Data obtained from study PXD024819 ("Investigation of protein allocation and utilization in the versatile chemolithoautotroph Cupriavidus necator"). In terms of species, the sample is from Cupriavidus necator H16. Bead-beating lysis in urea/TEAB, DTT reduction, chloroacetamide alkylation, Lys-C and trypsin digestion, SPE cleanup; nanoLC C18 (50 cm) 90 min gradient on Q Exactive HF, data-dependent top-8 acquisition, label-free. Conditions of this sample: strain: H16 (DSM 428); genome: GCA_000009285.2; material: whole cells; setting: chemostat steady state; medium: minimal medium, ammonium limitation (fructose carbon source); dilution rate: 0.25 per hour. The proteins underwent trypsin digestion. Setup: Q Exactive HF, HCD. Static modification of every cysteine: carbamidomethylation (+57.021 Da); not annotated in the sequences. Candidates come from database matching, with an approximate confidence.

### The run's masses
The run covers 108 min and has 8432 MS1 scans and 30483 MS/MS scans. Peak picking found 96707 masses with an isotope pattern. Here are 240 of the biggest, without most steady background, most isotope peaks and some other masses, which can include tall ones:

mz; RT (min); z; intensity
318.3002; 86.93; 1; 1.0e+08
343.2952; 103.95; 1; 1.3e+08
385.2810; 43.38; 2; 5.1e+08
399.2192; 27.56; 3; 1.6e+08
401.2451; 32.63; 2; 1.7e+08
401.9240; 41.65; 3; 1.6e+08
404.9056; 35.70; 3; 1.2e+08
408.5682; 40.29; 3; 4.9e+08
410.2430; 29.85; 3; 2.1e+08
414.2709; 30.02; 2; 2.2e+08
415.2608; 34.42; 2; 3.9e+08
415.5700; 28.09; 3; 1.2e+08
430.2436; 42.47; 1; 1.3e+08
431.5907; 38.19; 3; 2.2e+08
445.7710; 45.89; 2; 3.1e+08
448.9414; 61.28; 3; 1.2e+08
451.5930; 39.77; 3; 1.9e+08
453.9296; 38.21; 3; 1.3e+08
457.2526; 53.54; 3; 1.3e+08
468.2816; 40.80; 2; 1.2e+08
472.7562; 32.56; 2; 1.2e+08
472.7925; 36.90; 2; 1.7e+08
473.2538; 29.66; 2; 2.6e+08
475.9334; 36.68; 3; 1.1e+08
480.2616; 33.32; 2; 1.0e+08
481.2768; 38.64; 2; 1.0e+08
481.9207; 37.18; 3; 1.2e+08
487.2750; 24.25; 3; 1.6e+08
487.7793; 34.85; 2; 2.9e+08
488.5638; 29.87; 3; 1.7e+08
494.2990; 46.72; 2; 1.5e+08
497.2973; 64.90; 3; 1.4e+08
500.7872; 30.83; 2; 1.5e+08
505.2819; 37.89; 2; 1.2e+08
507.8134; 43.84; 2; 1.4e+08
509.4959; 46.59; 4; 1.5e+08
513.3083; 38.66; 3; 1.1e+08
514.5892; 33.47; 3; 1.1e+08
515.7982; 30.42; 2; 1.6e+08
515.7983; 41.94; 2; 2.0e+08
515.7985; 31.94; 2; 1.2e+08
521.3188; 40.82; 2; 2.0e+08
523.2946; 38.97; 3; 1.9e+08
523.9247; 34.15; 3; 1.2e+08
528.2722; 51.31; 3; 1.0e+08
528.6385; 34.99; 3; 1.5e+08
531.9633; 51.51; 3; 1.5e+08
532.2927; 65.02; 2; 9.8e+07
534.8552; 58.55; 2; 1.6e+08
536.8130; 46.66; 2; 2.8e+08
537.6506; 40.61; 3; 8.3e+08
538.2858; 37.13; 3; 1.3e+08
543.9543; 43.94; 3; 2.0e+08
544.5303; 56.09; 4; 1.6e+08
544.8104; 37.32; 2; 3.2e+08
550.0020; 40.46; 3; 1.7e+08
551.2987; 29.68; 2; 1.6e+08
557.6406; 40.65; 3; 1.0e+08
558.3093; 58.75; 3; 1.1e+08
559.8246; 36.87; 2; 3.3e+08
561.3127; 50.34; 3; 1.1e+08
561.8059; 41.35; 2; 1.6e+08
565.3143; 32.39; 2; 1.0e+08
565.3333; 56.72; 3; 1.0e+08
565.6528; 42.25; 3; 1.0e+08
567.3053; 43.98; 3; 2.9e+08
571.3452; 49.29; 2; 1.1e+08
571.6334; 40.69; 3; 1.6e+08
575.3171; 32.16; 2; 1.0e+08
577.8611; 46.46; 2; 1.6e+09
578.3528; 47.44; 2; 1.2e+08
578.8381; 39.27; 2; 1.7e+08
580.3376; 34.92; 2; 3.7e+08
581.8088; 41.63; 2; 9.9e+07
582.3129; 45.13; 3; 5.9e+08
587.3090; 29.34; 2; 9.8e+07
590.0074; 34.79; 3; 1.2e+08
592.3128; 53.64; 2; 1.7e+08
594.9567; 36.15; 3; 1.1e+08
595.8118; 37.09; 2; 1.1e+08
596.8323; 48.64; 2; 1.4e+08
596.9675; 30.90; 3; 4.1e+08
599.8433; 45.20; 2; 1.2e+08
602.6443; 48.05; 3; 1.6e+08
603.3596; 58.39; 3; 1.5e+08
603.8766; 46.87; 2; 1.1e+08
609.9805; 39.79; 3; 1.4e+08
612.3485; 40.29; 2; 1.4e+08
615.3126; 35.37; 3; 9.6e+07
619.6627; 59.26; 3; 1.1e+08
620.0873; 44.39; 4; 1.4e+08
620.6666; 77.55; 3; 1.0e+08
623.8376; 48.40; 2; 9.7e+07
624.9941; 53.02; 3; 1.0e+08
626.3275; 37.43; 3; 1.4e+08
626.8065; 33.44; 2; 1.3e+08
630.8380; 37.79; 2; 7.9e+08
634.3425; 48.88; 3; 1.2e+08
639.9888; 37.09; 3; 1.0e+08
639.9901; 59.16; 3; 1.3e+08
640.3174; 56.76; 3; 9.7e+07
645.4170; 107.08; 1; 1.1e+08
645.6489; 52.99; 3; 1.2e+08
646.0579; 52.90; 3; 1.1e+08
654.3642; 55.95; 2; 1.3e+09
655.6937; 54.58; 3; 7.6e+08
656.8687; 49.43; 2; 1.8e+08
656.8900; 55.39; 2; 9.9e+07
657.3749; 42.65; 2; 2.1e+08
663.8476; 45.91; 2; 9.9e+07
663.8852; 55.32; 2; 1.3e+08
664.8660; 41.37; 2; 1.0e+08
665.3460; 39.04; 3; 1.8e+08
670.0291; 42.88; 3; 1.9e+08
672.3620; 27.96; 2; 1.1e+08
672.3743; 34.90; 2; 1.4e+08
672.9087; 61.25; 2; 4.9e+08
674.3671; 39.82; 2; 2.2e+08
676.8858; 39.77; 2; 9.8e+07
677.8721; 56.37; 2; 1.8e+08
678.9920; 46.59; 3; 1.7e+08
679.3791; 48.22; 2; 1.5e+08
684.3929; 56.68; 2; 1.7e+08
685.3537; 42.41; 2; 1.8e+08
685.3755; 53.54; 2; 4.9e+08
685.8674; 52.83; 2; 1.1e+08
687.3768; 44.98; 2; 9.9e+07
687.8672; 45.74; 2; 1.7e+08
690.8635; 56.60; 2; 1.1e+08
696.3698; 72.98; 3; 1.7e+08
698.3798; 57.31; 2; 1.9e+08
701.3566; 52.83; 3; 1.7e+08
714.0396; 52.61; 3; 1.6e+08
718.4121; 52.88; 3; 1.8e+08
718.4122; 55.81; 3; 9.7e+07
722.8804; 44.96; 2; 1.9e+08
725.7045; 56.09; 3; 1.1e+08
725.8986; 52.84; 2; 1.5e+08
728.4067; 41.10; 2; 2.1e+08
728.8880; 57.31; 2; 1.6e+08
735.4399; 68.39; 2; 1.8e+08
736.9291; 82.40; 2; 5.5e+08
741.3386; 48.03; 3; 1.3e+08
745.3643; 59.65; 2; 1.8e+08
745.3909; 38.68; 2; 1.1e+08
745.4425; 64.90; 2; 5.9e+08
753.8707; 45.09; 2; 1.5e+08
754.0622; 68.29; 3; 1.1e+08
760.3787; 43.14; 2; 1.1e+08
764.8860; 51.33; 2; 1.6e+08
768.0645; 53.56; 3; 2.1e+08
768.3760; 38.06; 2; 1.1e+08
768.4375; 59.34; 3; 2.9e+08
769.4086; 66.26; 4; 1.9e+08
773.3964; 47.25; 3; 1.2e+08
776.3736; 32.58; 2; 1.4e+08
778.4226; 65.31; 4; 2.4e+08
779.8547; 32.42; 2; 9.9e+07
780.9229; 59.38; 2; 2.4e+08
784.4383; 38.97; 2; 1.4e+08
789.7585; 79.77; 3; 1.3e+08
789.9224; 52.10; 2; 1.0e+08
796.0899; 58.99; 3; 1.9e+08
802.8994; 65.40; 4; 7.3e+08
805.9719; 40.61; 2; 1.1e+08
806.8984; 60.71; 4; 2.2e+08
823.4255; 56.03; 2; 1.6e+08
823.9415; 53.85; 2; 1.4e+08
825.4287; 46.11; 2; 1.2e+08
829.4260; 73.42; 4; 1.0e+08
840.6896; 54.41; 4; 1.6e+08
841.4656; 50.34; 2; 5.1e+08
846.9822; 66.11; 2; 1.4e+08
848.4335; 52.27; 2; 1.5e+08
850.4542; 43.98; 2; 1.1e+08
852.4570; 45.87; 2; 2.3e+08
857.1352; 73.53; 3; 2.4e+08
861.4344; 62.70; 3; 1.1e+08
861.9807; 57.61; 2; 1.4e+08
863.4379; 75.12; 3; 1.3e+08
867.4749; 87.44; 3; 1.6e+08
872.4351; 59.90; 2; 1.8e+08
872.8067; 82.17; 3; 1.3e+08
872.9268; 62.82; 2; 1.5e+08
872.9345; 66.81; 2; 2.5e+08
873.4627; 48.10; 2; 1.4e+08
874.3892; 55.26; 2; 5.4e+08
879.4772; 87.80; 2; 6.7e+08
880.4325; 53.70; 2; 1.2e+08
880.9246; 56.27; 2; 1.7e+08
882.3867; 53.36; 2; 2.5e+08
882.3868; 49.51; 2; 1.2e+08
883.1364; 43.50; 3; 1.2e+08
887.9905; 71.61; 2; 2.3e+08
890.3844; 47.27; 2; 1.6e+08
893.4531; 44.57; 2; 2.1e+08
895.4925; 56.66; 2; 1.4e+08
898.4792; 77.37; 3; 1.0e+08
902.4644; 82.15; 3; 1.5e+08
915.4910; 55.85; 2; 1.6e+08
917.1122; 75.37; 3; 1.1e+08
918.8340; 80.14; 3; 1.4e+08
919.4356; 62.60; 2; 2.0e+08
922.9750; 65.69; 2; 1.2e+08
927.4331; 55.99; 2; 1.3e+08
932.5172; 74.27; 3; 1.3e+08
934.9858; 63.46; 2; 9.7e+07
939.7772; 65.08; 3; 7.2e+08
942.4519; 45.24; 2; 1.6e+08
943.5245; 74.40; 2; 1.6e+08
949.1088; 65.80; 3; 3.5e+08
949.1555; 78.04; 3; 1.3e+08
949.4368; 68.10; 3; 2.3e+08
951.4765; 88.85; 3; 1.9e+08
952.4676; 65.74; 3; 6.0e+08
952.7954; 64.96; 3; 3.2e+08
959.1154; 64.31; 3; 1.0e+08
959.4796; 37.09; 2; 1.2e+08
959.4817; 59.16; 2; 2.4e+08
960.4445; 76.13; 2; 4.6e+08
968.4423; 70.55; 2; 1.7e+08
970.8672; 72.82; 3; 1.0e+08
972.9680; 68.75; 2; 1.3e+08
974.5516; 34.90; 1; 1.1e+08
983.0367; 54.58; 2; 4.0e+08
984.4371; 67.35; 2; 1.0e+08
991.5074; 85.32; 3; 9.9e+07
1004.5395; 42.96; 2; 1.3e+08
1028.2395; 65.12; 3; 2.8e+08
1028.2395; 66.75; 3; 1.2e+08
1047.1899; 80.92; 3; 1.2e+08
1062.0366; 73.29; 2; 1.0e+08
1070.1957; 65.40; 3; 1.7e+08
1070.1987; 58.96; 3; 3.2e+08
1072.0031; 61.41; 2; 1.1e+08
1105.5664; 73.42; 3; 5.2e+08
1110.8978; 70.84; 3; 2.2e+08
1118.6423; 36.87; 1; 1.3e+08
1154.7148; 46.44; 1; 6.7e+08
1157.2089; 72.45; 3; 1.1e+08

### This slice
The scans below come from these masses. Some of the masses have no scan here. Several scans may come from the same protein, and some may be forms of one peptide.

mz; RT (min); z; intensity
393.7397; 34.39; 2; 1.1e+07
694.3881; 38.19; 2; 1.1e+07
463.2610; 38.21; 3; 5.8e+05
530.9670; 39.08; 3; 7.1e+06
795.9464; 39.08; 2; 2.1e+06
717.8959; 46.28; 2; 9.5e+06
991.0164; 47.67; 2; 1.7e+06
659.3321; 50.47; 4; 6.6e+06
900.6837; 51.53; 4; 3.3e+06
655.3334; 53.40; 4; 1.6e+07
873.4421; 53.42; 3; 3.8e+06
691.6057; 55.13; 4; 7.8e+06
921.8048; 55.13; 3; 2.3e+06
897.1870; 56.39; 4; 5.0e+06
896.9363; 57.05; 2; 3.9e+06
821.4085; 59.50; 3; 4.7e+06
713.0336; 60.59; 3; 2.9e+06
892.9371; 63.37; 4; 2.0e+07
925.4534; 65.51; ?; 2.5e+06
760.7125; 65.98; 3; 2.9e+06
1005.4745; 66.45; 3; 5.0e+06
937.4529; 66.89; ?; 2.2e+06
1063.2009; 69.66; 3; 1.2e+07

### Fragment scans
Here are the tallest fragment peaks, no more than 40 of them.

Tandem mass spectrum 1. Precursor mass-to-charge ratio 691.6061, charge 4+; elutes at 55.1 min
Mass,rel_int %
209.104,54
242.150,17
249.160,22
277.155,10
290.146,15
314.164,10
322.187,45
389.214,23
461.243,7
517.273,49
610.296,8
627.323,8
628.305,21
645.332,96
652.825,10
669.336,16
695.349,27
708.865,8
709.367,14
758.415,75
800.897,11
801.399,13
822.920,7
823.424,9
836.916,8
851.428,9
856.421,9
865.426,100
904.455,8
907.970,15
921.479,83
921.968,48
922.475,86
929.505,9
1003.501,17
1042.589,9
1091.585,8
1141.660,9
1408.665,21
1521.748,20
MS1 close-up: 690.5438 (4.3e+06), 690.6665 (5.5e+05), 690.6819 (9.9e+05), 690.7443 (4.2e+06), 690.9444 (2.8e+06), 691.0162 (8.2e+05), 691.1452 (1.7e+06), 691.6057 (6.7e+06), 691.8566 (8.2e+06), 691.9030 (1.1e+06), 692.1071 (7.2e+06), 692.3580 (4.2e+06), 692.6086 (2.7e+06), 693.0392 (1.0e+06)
First choice: HALPSYLNADHLGPWGIYLQQVDR
How sure: secure, 99%
From: Glutamate dehydrogenase (gdhA1, Q0KEF0)
Marked peaks:
ion	m/z
y2 +DR	290.146
y3 +V	389.214
y4 +Q	517.273
y5 +Q	645.332
y6 +L	758.415
y7 +Y	921.479
y7^2	461.243
y9 +GI	1091.585
b2 +HA	209.104
b3 +L	322.187
b6 +PSY	669.336
b11^2	610.296
b13^2 +LG	695.349
b15^2 +PW	836.916
b16^2 +G	865.426
b17^2 +I	921.968
b18^2 +Y	1003.501
y5-18	627.323
y5-17	628.305
y5-18^2	314.164
y7-17	904.455
b16-18^2	856.421
internal LQ	242.150
internal YL-28	249.160
internal YL	277.155
b17^2+i	922.475

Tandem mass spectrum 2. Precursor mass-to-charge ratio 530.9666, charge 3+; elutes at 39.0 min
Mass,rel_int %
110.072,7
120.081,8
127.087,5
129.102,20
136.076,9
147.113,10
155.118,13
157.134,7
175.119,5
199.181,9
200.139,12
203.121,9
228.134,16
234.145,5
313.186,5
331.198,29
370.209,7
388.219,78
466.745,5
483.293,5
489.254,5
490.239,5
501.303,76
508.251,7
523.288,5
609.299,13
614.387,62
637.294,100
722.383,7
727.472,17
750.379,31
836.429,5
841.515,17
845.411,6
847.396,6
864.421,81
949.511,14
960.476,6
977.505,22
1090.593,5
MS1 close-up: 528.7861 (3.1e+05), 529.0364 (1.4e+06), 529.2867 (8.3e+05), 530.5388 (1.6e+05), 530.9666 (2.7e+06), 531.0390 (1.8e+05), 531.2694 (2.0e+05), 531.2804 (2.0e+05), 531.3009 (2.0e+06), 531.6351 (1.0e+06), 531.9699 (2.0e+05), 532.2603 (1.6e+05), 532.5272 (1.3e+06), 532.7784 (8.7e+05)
First choice: RYTSEINIIIGPSK
How sure: secure, 99%
From: Glutamate dehydrogenase (gdhA1, Q0KEF0)
Marked peaks:
ion	m/z
y1 +K	147.113
y2 +S	234.145
y3 +P	331.198
y4 +G	388.219
y5 +I	501.303
y6 +I	614.387
y7 +I	727.472
y8 +N	841.515
b4	508.251
b5 +E	637.294
b6 +I	750.379
b7 +N	864.421
b8 +I	977.505
b8^2	489.254
b9 +I	1090.593
y1-18	129.102
y3-18	313.186
y4-18	370.209
y5-18	483.293
b4-18	490.239
b7-17	847.396
b8-17	960.476
a5	609.299
a6	722.383
a7	836.429
a8	949.511
internal IN-28	200.139
internal IN	228.134
immonium Y	136.076

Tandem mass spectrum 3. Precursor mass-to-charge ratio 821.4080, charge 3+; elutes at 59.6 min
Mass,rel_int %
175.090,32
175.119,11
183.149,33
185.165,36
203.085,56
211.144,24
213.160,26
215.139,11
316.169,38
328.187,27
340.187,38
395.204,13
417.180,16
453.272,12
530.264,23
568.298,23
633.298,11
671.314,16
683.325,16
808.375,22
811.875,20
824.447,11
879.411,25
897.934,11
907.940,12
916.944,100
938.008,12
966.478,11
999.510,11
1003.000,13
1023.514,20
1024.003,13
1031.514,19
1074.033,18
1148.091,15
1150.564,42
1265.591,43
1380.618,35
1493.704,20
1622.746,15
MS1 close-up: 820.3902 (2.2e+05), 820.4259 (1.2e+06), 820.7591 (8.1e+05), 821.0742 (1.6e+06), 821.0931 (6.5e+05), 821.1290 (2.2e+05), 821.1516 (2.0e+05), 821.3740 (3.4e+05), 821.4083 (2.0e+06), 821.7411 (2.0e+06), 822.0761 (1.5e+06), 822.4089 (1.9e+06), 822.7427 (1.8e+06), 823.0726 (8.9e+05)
First choice: AMIVDVPIELDN(deam)GTIAHFEGYR at M+1
How sure: probable, 90%
From: Glutamate dehydrogenase (gdhA1, Q0KEF0)
Marked peaks:
ion	m/z
y1 +R	175.119
y3 +GY	395.204
y5 +FE	671.314
y6 +H	808.375
y7 +A	879.411
y10 +GTI	1150.564
y11 +N(deam)	1265.591
y11^2	633.298
y12 +D	1380.618
y13 +L	1493.704
y14 +E	1622.746
y14^2	811.875
y16^2 +PI	916.944
y17^2 +V	966.478
b2 +AM	203.085
b3 +I	316.169
b5 +VD	530.264
y16-18^2	907.940
a2	175.090
internal PI-28	183.149
internal IV-28	185.165
internal PI	211.144
internal IV	213.160
internal TI	215.139
internal IVD	328.187
internal PIE	340.187
internal PIEL	453.272
internal PIELD	568.298
internal PIELDN(deam)	683.325

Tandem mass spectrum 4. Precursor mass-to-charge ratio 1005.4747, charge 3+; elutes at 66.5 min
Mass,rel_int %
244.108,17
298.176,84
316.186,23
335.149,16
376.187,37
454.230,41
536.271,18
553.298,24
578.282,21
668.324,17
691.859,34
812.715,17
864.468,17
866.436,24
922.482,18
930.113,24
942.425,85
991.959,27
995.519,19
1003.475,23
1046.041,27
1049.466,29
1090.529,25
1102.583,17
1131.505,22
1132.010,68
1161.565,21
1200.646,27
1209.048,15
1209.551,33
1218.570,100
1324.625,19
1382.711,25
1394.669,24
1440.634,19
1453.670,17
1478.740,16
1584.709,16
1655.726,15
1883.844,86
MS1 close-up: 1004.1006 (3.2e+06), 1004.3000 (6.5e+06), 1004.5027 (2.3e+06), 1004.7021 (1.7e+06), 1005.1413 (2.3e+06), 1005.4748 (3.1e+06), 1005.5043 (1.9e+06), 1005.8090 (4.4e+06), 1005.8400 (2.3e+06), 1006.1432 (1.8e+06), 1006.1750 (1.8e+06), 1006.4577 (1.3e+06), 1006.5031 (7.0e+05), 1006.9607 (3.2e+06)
First choice: TTLFDPAGLDVPAMMEYASHSGTIEGFR at M+1
How sure: probable, 90%
From: Glutamate dehydrogenase (gdhA1, Q0KEF0)
Marked peaks:
ion	m/z
y8	866.436
y10 +SH	1090.529
y11 +A	1161.565
y12 +Y	1324.625
y13 +E	1453.670
y14 +M	1584.709
y17 +PAM	1883.844
y17^2	942.425
y18^2 +V	991.959
y19^2 +D	1049.466
y23^2	1218.570
b3 +TTL	316.186
b5 +FD	578.282
b3-18	298.176
internal LFD	376.187
internal PAGLD	454.230
internal PAGLDV	553.298

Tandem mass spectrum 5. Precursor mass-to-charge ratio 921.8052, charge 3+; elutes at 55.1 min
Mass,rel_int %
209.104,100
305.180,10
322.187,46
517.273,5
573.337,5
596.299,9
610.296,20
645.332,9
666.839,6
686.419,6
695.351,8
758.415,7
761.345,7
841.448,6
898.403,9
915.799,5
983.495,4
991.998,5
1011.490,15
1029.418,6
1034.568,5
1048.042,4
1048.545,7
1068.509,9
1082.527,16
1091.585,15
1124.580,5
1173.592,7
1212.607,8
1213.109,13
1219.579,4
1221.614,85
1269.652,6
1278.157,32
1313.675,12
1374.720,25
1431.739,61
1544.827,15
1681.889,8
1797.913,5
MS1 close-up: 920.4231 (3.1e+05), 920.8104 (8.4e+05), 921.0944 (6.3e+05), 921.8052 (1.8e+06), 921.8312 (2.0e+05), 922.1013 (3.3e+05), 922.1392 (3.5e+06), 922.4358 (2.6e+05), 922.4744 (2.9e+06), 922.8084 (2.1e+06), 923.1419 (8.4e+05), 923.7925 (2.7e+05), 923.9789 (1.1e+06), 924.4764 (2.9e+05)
The same neutral mass as scan 1, in a different charge state and at about the same time. Recurring here: scan 1's b2, b3, b11^2, b13^2, y4, y5, y6 and y9.
First choice: HALPSYLNADHLGPWGIYLQQVDR
How sure: secure, 98%
From: Glutamate dehydrogenase (gdhA1, Q0KEF0)
Marked peaks:
ion	m/z
y4	517.273
y5 +Q	645.332
y6 +L	758.415
y8 +IY	1034.568
y9 +G	1091.585
y11 +PW	1374.720
y12 +G	1431.739
y13 +L	1544.827
y14 +H	1681.889
y14^2	841.448
y18^2	1048.042
y21^2 +PSY	1221.614
y22^2 +L	1278.157
y23^2 +A	1313.675
b2 +HA	209.104
b3 +L	322.187
b10	1082.527
b11 +H	1219.579
b11^2	610.296
b12^2 +L	666.839
b13^2 +G	695.351
y21-18^2	1212.607
y21-17^2	1213.109
y22-17^2	1269.652
precursor-18^3	915.799
y18^2+i	1048.545

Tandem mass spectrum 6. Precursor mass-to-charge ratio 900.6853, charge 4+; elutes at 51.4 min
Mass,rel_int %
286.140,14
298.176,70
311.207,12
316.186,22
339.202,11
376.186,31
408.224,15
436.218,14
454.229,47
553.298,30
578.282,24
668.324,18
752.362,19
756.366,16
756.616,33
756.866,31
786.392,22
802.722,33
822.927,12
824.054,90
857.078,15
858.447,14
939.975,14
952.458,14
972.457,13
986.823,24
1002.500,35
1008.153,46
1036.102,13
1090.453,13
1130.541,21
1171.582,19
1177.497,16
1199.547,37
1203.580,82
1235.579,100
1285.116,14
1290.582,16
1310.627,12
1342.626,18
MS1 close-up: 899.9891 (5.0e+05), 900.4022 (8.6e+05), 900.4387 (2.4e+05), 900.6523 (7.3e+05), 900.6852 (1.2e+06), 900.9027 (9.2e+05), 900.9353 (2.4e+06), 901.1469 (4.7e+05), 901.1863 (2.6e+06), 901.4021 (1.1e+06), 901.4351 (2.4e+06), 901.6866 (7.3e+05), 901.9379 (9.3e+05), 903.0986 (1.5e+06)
First choice: TTLFDPAGLDVPAM(ox)M(ox)EYASHSGTIEGFRGEVLR
How sure: probable, 90%
From: Glutamate dehydrogenase (gdhA1, Q0KEF0)
Marked peaks:
ion	m/z
y15^2	822.927
y16^2 +A	858.447
y17^2 +Y	939.975
y22^2	1235.579
y22^3	824.054
y23^2 +V	1285.116
y23^3	857.078
y24^2 +D	1342.626
y28^3	1008.153
b3 +TTL	316.186
b5 +FD	578.282
y22-64^2	1203.580
y24-64^2	1310.627
b3-18	298.176
internal GLD	286.140
internal PAGL	339.202
internal LFD	376.186
internal PAGLD	454.229
internal PAGLDV	553.298

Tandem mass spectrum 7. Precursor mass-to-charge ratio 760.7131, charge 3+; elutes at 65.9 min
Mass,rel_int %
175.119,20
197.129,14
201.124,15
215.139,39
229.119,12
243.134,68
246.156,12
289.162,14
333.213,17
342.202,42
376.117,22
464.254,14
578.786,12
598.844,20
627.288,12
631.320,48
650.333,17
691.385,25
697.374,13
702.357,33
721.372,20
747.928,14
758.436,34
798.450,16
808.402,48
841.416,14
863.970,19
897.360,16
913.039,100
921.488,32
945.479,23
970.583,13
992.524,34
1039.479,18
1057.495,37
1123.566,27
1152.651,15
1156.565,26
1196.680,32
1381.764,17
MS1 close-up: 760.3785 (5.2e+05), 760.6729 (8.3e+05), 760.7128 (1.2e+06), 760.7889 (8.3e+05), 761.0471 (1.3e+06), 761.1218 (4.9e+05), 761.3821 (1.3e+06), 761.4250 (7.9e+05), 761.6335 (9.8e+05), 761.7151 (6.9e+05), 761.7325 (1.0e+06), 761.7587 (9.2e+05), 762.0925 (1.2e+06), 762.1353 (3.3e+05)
First choice: FHQDVTLSEVMALSAWMSVK at M+1
How sure: secure, 99%
From: Glutamate dehydrogenase (gdhA1, Q0KEF0)
Marked peaks:
ion	m/z
y3 +SVK	333.213
y4 +M	464.254
y5 +W	650.333
y6 +A	721.372
y7 +S	808.402
y8 +L	921.488
y9 +A	992.524
y10 +M	1123.566
b5	627.288
b7 +TL	841.416
b9 +SE	1057.495
b10 +V	1156.565
b10^2	578.786
b9-18	1039.479

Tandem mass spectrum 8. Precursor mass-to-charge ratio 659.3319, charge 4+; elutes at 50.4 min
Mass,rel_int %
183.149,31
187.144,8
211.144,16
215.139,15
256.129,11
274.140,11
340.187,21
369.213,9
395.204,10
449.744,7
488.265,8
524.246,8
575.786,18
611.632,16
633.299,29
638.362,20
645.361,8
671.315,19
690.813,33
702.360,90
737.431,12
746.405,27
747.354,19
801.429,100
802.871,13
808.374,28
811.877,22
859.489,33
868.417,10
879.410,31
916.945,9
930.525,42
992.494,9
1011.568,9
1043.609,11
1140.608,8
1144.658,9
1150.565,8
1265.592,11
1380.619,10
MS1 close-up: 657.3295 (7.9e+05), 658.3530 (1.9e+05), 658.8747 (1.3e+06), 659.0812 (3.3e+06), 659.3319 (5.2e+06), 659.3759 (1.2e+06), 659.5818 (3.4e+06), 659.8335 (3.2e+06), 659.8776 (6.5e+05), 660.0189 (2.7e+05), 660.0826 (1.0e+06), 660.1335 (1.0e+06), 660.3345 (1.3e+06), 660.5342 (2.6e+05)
First choice: RAM(ox)IVDVPIELDN(deam)GTIAHFEGYR at M+1
How sure: probable, 90%
From: Glutamate dehydrogenase (gdhA1, Q0KEF0)
Marked peaks:
ion	m/z
y3 +GYR	395.204
y4 +E	524.246
y5 +F	671.315
y6 +H	808.374
y7 +A	879.410
y8 +I	992.494
y10 +GT	1150.565
y10^2	575.786
y11 +N(deam)	1265.592
y11^2	633.299
y12 +D	1380.619
y12^2	690.813
y13^2 +L	747.354
y14^2 +E	811.877
y15^2 +I	868.417
y16^2 +P	916.945
y16^3	611.632
b4	488.265
b6 +VD	702.360
b7 +V	801.429
b8^2 +P	449.744
b9 +I	1011.568
b10 +E	1140.608
y14-18^2	802.871
b6-64	638.362
b7-64	737.431
internal PI-28	183.149
internal TI-28	187.144
internal PI	211.144
internal TI	215.139
internal PIE	340.187

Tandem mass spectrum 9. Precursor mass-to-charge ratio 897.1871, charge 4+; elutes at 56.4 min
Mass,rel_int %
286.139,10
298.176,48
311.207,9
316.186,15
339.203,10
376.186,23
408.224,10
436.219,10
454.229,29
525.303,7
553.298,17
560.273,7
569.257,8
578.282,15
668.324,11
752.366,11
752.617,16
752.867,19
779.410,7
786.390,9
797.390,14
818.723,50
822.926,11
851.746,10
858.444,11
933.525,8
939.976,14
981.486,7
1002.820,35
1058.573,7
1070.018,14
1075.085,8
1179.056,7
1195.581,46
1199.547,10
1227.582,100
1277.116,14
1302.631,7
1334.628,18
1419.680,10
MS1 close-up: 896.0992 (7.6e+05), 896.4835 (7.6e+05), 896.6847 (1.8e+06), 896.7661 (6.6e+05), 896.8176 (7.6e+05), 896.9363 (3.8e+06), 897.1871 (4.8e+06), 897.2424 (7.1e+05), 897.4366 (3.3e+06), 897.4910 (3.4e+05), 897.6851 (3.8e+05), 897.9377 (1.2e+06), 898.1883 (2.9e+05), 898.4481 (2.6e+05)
First choice: TTLFDPAGLDVPAM(ox)MEYASHSGTIEGFRGEVLR at M+2
How sure: probable, 85%
Not ruled out: TTLFDPAGLDVPAMM(ox)EYASHSGTIEGFRGEVLR at M+2, outside chance, 5%
Too few site-determining ions to place the modification firmly.
From: Glutamate dehydrogenase (gdhA1, Q0KEF0)
Marked peaks, assuming the first:
ion	m/z
y8	933.525
y14^2	779.410
y15^2 +S	822.926
y16^2 +A	858.444
y17^2 +Y	939.976
y19^2 +ME	1070.018
y21^2 +AM(ox)	1179.056
y22^2 +P	1227.582
y22^3	818.723
y23^2 +V	1277.116
y23^3	851.746
y24^2 +D	1334.628
y26^2 +GL	1419.680
y28^3 +PA	1002.820
b3 +TTL	316.186
b5 +FD	578.282
y22-64^2	1195.581
y24-64^2	1302.631
b3-18	298.176
b5-18	560.273
internal GLD	286.139
internal PAGL	339.203
internal LFD	376.186
internal PAGLD	454.229
internal PAGLDV	553.298

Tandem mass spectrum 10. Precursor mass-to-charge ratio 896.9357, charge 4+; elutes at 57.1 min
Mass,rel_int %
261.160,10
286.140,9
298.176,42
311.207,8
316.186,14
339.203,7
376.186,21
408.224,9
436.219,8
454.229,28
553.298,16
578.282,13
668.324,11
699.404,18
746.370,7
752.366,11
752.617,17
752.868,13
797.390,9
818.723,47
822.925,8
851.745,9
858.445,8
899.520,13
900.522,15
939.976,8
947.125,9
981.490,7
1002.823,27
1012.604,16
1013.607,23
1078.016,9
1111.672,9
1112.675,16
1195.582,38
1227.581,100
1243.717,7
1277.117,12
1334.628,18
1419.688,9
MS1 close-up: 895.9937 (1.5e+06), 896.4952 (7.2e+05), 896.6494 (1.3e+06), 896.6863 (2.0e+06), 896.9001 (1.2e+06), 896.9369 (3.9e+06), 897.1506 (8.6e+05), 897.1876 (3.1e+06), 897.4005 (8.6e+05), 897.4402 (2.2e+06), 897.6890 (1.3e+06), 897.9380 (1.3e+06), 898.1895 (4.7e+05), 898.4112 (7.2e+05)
First choice: TTLFDPAGLDVPAMM(ox)EYASHSGTIEGFRGEVLR at M+1
How sure: favoured, 80%
Not ruled out: TTLFDPAGLDVPAM(ox)MEYASHSGTIEGFRGEVLR at M+1, outside chance, 10%
Too few site-determining ions to place the modification firmly.
From: Glutamate dehydrogenase (gdhA1, Q0KEF0)
Marked peaks, assuming the first:
ion	m/z
y15^2	822.925
y16^2 +A	858.445
y17^2 +Y	939.976
y19^2 +M(ox)E	1078.016
y22^2 +PAM	1227.581
y22^3	818.723
y23^2 +V	1277.117
y23^3	851.745
y24^2 +D	1334.628
y26^2 +GL	1419.688
y28^3 +PA	1002.823
b3 +TTL	316.186
b5 +FD	578.282
b7 +PA	746.370
y22-64^2	1195.582
b3-18	298.176
internal LF	261.160
internal GLD	286.140
internal PAGL	339.203
internal LFD	376.186
internal PAGLD	454.229
internal PAGLDV	553.298

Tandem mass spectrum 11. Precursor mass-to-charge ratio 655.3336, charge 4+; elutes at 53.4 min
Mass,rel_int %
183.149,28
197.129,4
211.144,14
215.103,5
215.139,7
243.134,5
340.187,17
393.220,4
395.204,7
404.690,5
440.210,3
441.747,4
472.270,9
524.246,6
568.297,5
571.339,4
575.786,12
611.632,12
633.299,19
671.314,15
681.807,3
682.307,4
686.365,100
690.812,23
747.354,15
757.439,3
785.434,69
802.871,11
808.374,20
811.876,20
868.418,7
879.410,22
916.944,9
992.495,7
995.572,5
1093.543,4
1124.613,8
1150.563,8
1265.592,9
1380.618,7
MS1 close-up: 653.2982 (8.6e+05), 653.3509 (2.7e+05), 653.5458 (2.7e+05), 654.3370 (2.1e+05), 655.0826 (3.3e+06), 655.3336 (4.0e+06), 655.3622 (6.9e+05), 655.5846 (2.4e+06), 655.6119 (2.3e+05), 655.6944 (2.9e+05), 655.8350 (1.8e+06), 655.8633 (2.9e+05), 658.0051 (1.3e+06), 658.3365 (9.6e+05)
First choice: RAMIVDVPIELDN(deam)GTIAHFEGYR at M+1
How sure: probable, 90%
From: Glutamate dehydrogenase (gdhA1, Q0KEF0)
Marked peaks:
ion	m/z
y3 +GYR	395.204
y4 +E	524.246
y5 +F	671.314
y6 +H	808.374
y6^2	404.690
y7 +A	879.410
y7^2	440.210
y8 +I	992.495
y9 +T	1093.543
y10 +G	1150.563
y10^2	575.786
y11 +N(deam)	1265.592
y11^2	633.299
y12 +D	1380.618
y12^2	690.812
y13^2 +L	747.354
y14^2 +E	811.876
y15^2 +I	868.418
y16^2 +P	916.944
y16^3	611.632
b4	472.270
b5 +V	571.339
b6 +D	686.365
b7 +V	785.434
b7^2	393.220
b8^2 +P	441.747
b9 +I	995.572
b10 +E	1124.613
y12-18^2	681.807
y14-18^2	802.871
a7	757.439
internal PI-28	183.149
internal VP	197.129
internal PI	211.144
internal VD	215.103
internal TI	215.139
internal IE	243.134
internal PIE	340.187
internal PIELD	568.297
y12-18^2+i	682.307

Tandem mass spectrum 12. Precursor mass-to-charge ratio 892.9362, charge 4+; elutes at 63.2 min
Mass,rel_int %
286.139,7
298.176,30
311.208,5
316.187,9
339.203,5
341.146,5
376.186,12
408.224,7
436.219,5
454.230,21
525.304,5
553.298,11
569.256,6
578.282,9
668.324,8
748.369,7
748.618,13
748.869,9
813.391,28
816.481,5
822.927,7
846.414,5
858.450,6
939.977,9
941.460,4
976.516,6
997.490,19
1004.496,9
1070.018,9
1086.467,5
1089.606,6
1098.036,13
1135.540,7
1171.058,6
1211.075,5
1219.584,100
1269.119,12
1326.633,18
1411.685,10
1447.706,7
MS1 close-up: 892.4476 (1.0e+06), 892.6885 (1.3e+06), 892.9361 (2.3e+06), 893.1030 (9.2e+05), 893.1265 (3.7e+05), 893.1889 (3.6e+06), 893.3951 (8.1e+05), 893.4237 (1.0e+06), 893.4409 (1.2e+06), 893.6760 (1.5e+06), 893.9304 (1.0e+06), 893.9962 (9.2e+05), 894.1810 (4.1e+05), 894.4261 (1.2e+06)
First choice: TTLFDPAGLDVPAMMEYASHSGTIEGFRGEVLR at M+1
How sure: probable, 90%
From: Glutamate dehydrogenase (gdhA1, Q0KEF0)
Marked peaks:
ion	m/z
y15^2	822.927
y16^2 +A	858.450
y17^2 +Y	939.977
y18^2 +E	1004.496
y19^2 +M	1070.018
y20^2 +M	1135.540
y21^2 +A	1171.058
y22^2 +P	1219.584
y22^3	813.391
y23^2 +V	1269.119
y23^3	846.414
y24^2 +D	1326.633
y26^2 +GL	1411.685
y26^3	941.460
y28^3 +PA	997.490
b3 +TTL	316.187
b5 +FD	578.282
y22-17^2	1211.075
b3-18	298.176
internal GLD	286.139
internal PAGL	339.203
internal DPAG	341.146
internal LFD	376.186
internal PAGLD	454.230
internal PAGLDV	553.298

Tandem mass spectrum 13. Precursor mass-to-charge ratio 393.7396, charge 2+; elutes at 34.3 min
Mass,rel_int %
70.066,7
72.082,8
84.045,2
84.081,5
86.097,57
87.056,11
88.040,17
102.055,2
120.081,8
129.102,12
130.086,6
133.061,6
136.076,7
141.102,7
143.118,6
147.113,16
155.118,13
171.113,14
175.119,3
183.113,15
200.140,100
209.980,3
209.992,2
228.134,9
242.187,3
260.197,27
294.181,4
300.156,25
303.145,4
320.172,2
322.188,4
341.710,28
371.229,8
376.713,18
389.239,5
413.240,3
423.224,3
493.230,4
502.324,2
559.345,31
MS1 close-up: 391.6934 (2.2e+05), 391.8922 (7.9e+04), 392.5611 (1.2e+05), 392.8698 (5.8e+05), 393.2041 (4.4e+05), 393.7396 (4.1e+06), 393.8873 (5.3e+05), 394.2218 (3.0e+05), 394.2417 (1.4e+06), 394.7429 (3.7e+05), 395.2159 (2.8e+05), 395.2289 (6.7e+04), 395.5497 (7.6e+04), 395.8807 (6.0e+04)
First choice: NLGLEIK
How sure: favoured, 65%
Not ruled out: NIGLEIK, outside chance, 35%
The I/L forms fit the peaks equally well.
From: Glutamate dehydrogenase (gdhA1, Q0KEF0)
Marked peaks, assuming the first:
ion	m/z
y1 +K	147.113
y2 +I	260.197
y3 +E	389.239
y4 +L	502.324
y5 +G	559.345
b2 +NL	228.134
y1-18	129.102
y1-17	130.086
y2-18	242.187
y3-18	371.229
a1	87.056
a2	200.140
internal LG-28	143.118
internal LG	171.113
internal GLE	300.156
internal LGLE	413.240
immonium E-18	84.045
immonium K-17	84.081
immonium L/I	86.097
immonium E	102.055

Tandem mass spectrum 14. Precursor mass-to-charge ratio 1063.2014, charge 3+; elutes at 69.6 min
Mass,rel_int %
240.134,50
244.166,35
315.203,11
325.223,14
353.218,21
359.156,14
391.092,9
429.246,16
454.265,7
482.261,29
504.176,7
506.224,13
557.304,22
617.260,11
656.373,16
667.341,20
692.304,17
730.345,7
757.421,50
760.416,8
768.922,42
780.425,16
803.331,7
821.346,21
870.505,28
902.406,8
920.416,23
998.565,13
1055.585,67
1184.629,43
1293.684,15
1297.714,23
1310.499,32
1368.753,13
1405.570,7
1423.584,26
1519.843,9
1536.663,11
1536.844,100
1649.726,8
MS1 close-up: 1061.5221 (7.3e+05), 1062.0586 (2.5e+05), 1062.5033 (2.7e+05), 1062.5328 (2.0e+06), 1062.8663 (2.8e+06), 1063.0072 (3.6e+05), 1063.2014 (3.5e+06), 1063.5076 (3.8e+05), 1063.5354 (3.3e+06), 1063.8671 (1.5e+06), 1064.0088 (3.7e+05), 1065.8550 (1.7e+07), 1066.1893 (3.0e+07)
First choice: TEQFWEVDCDILIPAALEGQITVQNAPK at M+2
How sure: secure, 99%
From: Glutamate dehydrogenase (gdhA1, Q0KEF0)
Marked peaks:
ion	m/z
y2 +PK	244.166
y3 +A	315.203
y4 +N	429.246
y5 +Q	557.304
y6 +V	656.373
y7 +T	757.421
y8 +I	870.505
y9 +Q	998.565
y10 +G	1055.585
y11 +E	1184.629
y12 +L	1297.714
y13 +A	1368.753
y15 +PA	1536.844
y15^2	768.922
b3 +TEQ	359.156
b4 +F	506.224
b5 +W	692.304
b6 +E	821.346
b7 +V	920.416
b10 +DCD	1310.499
b11 +I	1423.584
b12 +L	1536.663
y15-17^2	760.416
b6-18	803.331
b7-18	902.406
b11-18	1405.570
internal PAA	240.134
internal IPAA	353.218
internal DCD	391.092
internal PAALE	482.261
internal EVDC	504.176

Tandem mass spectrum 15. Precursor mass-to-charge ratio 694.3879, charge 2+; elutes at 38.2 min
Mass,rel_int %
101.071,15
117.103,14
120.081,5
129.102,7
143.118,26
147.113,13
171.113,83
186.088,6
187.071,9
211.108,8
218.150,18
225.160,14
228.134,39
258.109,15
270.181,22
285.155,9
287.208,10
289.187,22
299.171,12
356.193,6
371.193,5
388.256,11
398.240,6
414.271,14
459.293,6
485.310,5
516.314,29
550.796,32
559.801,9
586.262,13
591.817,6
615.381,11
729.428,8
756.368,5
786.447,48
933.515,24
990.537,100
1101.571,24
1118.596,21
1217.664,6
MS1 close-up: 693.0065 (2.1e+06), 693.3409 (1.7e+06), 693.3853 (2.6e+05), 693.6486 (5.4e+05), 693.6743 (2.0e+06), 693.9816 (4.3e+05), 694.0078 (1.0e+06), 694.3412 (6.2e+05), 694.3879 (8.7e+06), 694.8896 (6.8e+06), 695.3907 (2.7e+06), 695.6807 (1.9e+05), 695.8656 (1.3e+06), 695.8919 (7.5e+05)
First choice: VAVQGFGNVGAVAAK
How sure: secure, 99%
From: Glutamate dehydrogenase (gdhA1, Q0KEF0)
Marked peaks:
ion	m/z
y1 +K	147.113
y2 +A	218.150
y3 +A	289.187
y4 +V	388.256
y5 +A	459.293
y6 +G	516.314
y7 +V	615.381
y8 +N	729.428
y9 +G	786.447
y10 +F	933.515
y11 +G	990.537
y12 +Q	1118.596
y12^2	559.801
y13 +V	1217.664
b2 +VA	171.113
b3 +V	270.181
b4 +Q	398.240
y1-18	129.102
y12-17	1101.571
b8-17	756.368
a2	143.118
internal QG	186.088
internal VQ	228.134
internal VQG	285.155
internal AVQ	299.171
internal AVQG	356.193
immonium Q	101.071
immonium F	120.081

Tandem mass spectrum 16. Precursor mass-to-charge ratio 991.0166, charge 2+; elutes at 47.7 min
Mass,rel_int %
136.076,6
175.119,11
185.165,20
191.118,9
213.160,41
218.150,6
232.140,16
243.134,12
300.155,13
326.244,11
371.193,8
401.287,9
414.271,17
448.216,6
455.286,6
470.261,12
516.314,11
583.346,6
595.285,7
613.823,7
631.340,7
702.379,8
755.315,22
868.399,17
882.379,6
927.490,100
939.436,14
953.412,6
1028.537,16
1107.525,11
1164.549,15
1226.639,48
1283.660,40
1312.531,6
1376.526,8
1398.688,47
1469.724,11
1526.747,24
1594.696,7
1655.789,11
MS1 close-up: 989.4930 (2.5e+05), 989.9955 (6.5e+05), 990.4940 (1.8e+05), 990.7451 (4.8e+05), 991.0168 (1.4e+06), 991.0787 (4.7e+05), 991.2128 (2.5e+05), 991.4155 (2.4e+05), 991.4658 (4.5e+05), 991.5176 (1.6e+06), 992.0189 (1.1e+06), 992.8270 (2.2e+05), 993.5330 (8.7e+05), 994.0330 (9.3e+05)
First choice: LVIEGANGPTTPEADDILR
How sure: favoured, 80%
Not ruled out: LVIEGANGPTTPQADDILR at M+1, outside chance, 15%
Another sequence also explains some of the peaks.
From: Glutamate dehydrogenase (gdhA1, Q0KEF0) (or a close relative), if the peptide is right
Marked peaks, assuming the first:
ion	m/z
y1 +R	175.119
y3 +IL	401.287
y4 +D	516.314
y5 +D	631.340
y6 +A	702.379
y13	1398.688
y14 +A	1469.724
y15 +G	1526.747
y16 +E	1655.789
b2 +LV	213.160
b3 +I	326.244
b4 +E	455.286
b6 +GA	583.346
a2	185.165
internal IEG	300.155
internal IEGA	371.193

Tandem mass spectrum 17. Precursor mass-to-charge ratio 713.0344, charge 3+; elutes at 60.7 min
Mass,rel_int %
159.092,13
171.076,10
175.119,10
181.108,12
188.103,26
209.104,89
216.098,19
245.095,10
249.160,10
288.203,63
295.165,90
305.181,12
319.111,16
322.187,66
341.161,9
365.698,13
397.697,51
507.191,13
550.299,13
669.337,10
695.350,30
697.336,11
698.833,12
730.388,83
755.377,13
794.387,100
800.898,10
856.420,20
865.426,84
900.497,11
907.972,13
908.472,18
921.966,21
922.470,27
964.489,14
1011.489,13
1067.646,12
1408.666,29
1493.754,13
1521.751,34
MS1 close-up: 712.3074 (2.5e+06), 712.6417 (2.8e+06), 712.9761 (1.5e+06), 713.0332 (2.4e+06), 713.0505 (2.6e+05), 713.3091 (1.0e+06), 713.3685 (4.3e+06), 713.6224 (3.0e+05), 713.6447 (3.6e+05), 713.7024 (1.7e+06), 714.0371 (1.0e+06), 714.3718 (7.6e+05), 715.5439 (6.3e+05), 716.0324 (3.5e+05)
Against scan 5, this peptide measures about 626.31 Da lighter. Recurring here: scan 5's b2, b3 and b13^2.
First choice: HALPSYLNADHLGPWGIYL
How sure: probable, 90%
From: Glutamate dehydrogenase (gdhA1, Q0KEF0)
Marked peaks:
ion	m/z
y2 +YL	295.165
b2 +HA	209.104
b3 +L	322.187
b6 +PSY	669.337
b13^2	695.350
b16^2 +PWG	865.426
b17^2 +I	921.966
b16-18^2	856.420
a2	181.108
internal GPW	341.161
immonium W	159.092
b17^2+i	922.470

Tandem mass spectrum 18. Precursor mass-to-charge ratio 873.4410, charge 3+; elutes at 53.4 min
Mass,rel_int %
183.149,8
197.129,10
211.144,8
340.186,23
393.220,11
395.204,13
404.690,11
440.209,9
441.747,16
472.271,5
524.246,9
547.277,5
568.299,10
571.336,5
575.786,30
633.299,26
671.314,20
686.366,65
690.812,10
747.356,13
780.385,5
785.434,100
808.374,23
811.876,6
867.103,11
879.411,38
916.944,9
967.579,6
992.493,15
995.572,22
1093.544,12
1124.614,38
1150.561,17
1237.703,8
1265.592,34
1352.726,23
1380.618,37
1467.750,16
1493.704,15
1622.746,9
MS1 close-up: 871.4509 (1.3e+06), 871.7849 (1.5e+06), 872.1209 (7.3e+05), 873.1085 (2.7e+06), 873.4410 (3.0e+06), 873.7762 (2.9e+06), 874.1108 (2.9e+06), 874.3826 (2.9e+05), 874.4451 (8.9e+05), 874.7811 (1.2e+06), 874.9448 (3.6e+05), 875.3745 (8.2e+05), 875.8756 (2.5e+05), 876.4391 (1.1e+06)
First choice: RAMIVDVPIELDN(deam)GTIAHFEGYR at M+1
How sure: probable, 90%
From: Glutamate dehydrogenase (gdhA1, Q0KEF0)
Marked peaks:
ion	m/z
y3 +GYR	395.204
y4 +E	524.246
y5 +F	671.314
y6 +H	808.374
y6^2	404.690
y7 +A	879.411
y7^2	440.209
y8 +I	992.493
y9 +T	1093.544
y9^2	547.277
y10 +G	1150.561
y10^2	575.786
y11 +N(deam)	1265.592
y11^2	633.299
y12 +D	1380.618
y12^2	690.812
y13 +L	1493.704
y13^2	747.356
y14 +E	1622.746
y14^2	811.876
y16^2 +PI	916.944
b4	472.271
b5 +V	571.336
b6 +D	686.366
b7 +V	785.434
b7^2	393.220
b8^2 +P	441.747
b9 +I	995.572
b10 +E	1124.614
b11 +L	1237.703
b12 +D	1352.726
b13 +N(deam)	1467.750
a9	967.579
precursor-18^3	867.103
internal PI-28	183.149
internal VP	197.129
internal PI	211.144
internal PIE	340.186
internal PIELD	568.299

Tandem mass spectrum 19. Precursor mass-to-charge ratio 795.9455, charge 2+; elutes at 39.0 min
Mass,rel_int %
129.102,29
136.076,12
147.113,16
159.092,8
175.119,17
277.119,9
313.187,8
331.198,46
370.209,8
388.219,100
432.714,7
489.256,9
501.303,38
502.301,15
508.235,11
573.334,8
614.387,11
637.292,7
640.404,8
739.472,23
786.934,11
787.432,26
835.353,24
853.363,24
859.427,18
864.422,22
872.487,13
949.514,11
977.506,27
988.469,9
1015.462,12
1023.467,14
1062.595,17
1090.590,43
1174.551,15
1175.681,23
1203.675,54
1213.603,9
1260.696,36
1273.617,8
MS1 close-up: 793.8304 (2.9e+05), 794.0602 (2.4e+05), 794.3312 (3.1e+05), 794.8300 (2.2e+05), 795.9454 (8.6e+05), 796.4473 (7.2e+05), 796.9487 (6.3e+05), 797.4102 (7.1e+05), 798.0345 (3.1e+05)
Same neutral mass as scan 2, in a different charge state and at about the same time. Recurring here: scan 2's b8, b8^2, b9, y1, y3, y4, y5 and y6.
First choice: RYTSEINIIIGPSK
How sure: secure, 99%
From: Glutamate dehydrogenase (gdhA1, Q0KEF0)
Marked peaks:
ion	m/z
y1 +K	147.113
y3 +PS	331.198
y4 +G	388.219
y5 +I	501.303
y6 +I	614.387
b5	637.292
b7 +IN	864.422
b7^2	432.714
b8 +I	977.506
b8^2	489.256
b9 +I	1090.590
b10 +I	1203.675
b11 +G	1260.696
y1-18	129.102
y3-18	313.187
y4-18	370.209
a8	949.514
a9	1062.595
a10	1175.681
precursor-18^2	786.934
precursor-17^2	787.432
immonium Y	136.076

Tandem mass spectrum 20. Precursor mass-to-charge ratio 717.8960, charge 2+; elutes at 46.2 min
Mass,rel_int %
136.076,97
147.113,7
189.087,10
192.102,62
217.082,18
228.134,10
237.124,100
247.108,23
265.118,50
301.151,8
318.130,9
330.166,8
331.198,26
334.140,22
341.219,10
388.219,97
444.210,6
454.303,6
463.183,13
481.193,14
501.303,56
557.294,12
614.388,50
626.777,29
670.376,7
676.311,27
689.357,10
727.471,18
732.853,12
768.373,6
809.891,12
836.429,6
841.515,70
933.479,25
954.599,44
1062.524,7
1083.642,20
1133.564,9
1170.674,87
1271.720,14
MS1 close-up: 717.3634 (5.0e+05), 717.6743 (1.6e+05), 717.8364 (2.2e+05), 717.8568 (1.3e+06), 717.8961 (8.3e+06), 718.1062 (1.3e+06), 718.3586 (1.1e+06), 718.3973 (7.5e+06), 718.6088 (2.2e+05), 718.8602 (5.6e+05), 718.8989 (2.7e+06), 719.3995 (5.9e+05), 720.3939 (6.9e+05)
Against scan 19, this peptide measures about 156.10 Da lighter. Shared peaks include scan 19's y1, y3, y4, y5 and y6. Shifted by that mass: scan 19's b5 to 481.193 (b4 here).
First choice: YTSEINIIIGPSK
How sure: secure, 99%
From: Glutamate dehydrogenase (gdhA1, Q0KEF0)
Marked peaks:
ion	m/z
y1 +K	147.113
y3 +PS	331.198
y4 +G	388.219
y5 +I	501.303
y6 +I	614.388
y7 +I	727.471
y8 +N	841.515
y9 +I	954.599
y10 +E	1083.642
y11 +S	1170.674
y12 +T	1271.720
b2 +YT	265.118
b4 +SE	481.193
b2-18	247.108
b3-18	334.140
b4-18	463.183
a2	237.124
internal TS	189.087
internal SE	217.082
internal IN	228.134
internal TSE	318.130
internal SEI	330.166
internal INI	341.219
internal SEIN	444.210
internal INII	454.303
immonium Y	136.076
Likely co-fragmented peptide: WRDGAAHSGDAQVLATVAEPFSAEGGLR (4+, m/z 717.86): y7 689.357, y8 836.429, y9 933.479, y10 1062.524, y11 1133.564

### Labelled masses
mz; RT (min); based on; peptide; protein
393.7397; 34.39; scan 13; NLGLEIK (I or L uncertain); gdhA1
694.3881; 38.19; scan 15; VAVQGFGNVGAVAAK; gdhA1
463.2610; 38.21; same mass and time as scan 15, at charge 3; VAVQGFGNVGAVAAK; gdhA1
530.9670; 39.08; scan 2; RYTSEINIIIGPSK; gdhA1
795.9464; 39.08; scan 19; RYTSEINIIIGPSK; gdhA1
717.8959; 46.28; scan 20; YTSEINIIIGPSK; gdhA1
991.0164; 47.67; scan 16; LVIEGANGPTTPEADDILR (uncertain); gdhA1 (or a close relative), if the peptide is right
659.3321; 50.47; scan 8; RAM(ox)IVDVPIELDN(deam)GTIAHFEGYR at M+1; gdhA1
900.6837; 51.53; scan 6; TTLFDPAGLDVPAM(ox)M(ox)EYASHSGTIEGFRGEVLR; gdhA1
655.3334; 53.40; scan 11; RAMIVDVPIELDN(deam)GTIAHFEGYR at M+1; gdhA1
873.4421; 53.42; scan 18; RAMIVDVPIELDN(deam)GTIAHFEGYR at M+1; gdhA1
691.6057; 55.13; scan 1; HALPSYLNADHLGPWGIYLQQVDR; gdhA1
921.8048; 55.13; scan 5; HALPSYLNADHLGPWGIYLQQVDR; gdhA1
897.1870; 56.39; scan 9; TTLFDPAGLDVPAM(ox)MEYASHSGTIEGFRGEVLR at M+2 (site uncertain); gdhA1
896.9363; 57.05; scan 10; TTLFDPAGLDVPAMM(ox)EYASHSGTIEGFRGEVLR at M+1 (site uncertain); gdhA1
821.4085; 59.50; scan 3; AMIVDVPIELDN(deam)GTIAHFEGYR at M+1; gdhA1
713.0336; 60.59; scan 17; HALPSYLNADHLGPWGIYL; gdhA1
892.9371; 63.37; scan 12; TTLFDPAGLDVPAMMEYASHSGTIEGFRGEVLR at M+1; gdhA1
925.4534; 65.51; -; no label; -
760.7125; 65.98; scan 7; FHQDVTLSEVMALSAWMSVK at M+1; gdhA1
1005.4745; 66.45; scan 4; TTLFDPAGLDVPAMMEYASHSGTIEGFR at M+1; gdhA1
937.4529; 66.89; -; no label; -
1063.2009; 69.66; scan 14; TEQFWEVDCDILIPAALEGQITVQNAPK at M+2; gdhA1

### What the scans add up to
- Scans 1, 2, 3, 4, 5, 6, 7, 8, 9, 10, 11, 12, 13, 14, 15, 17, 18, 19 and 20: 12 peptides of Glutamate dehydrogenase (gdhA1, Q0KEF0). These scans cover residues 14-37, 57-79, 95-114, 147-160, 224-230, 234-248 and 265-325 of its 435 residues. Scan 16 may belong here too.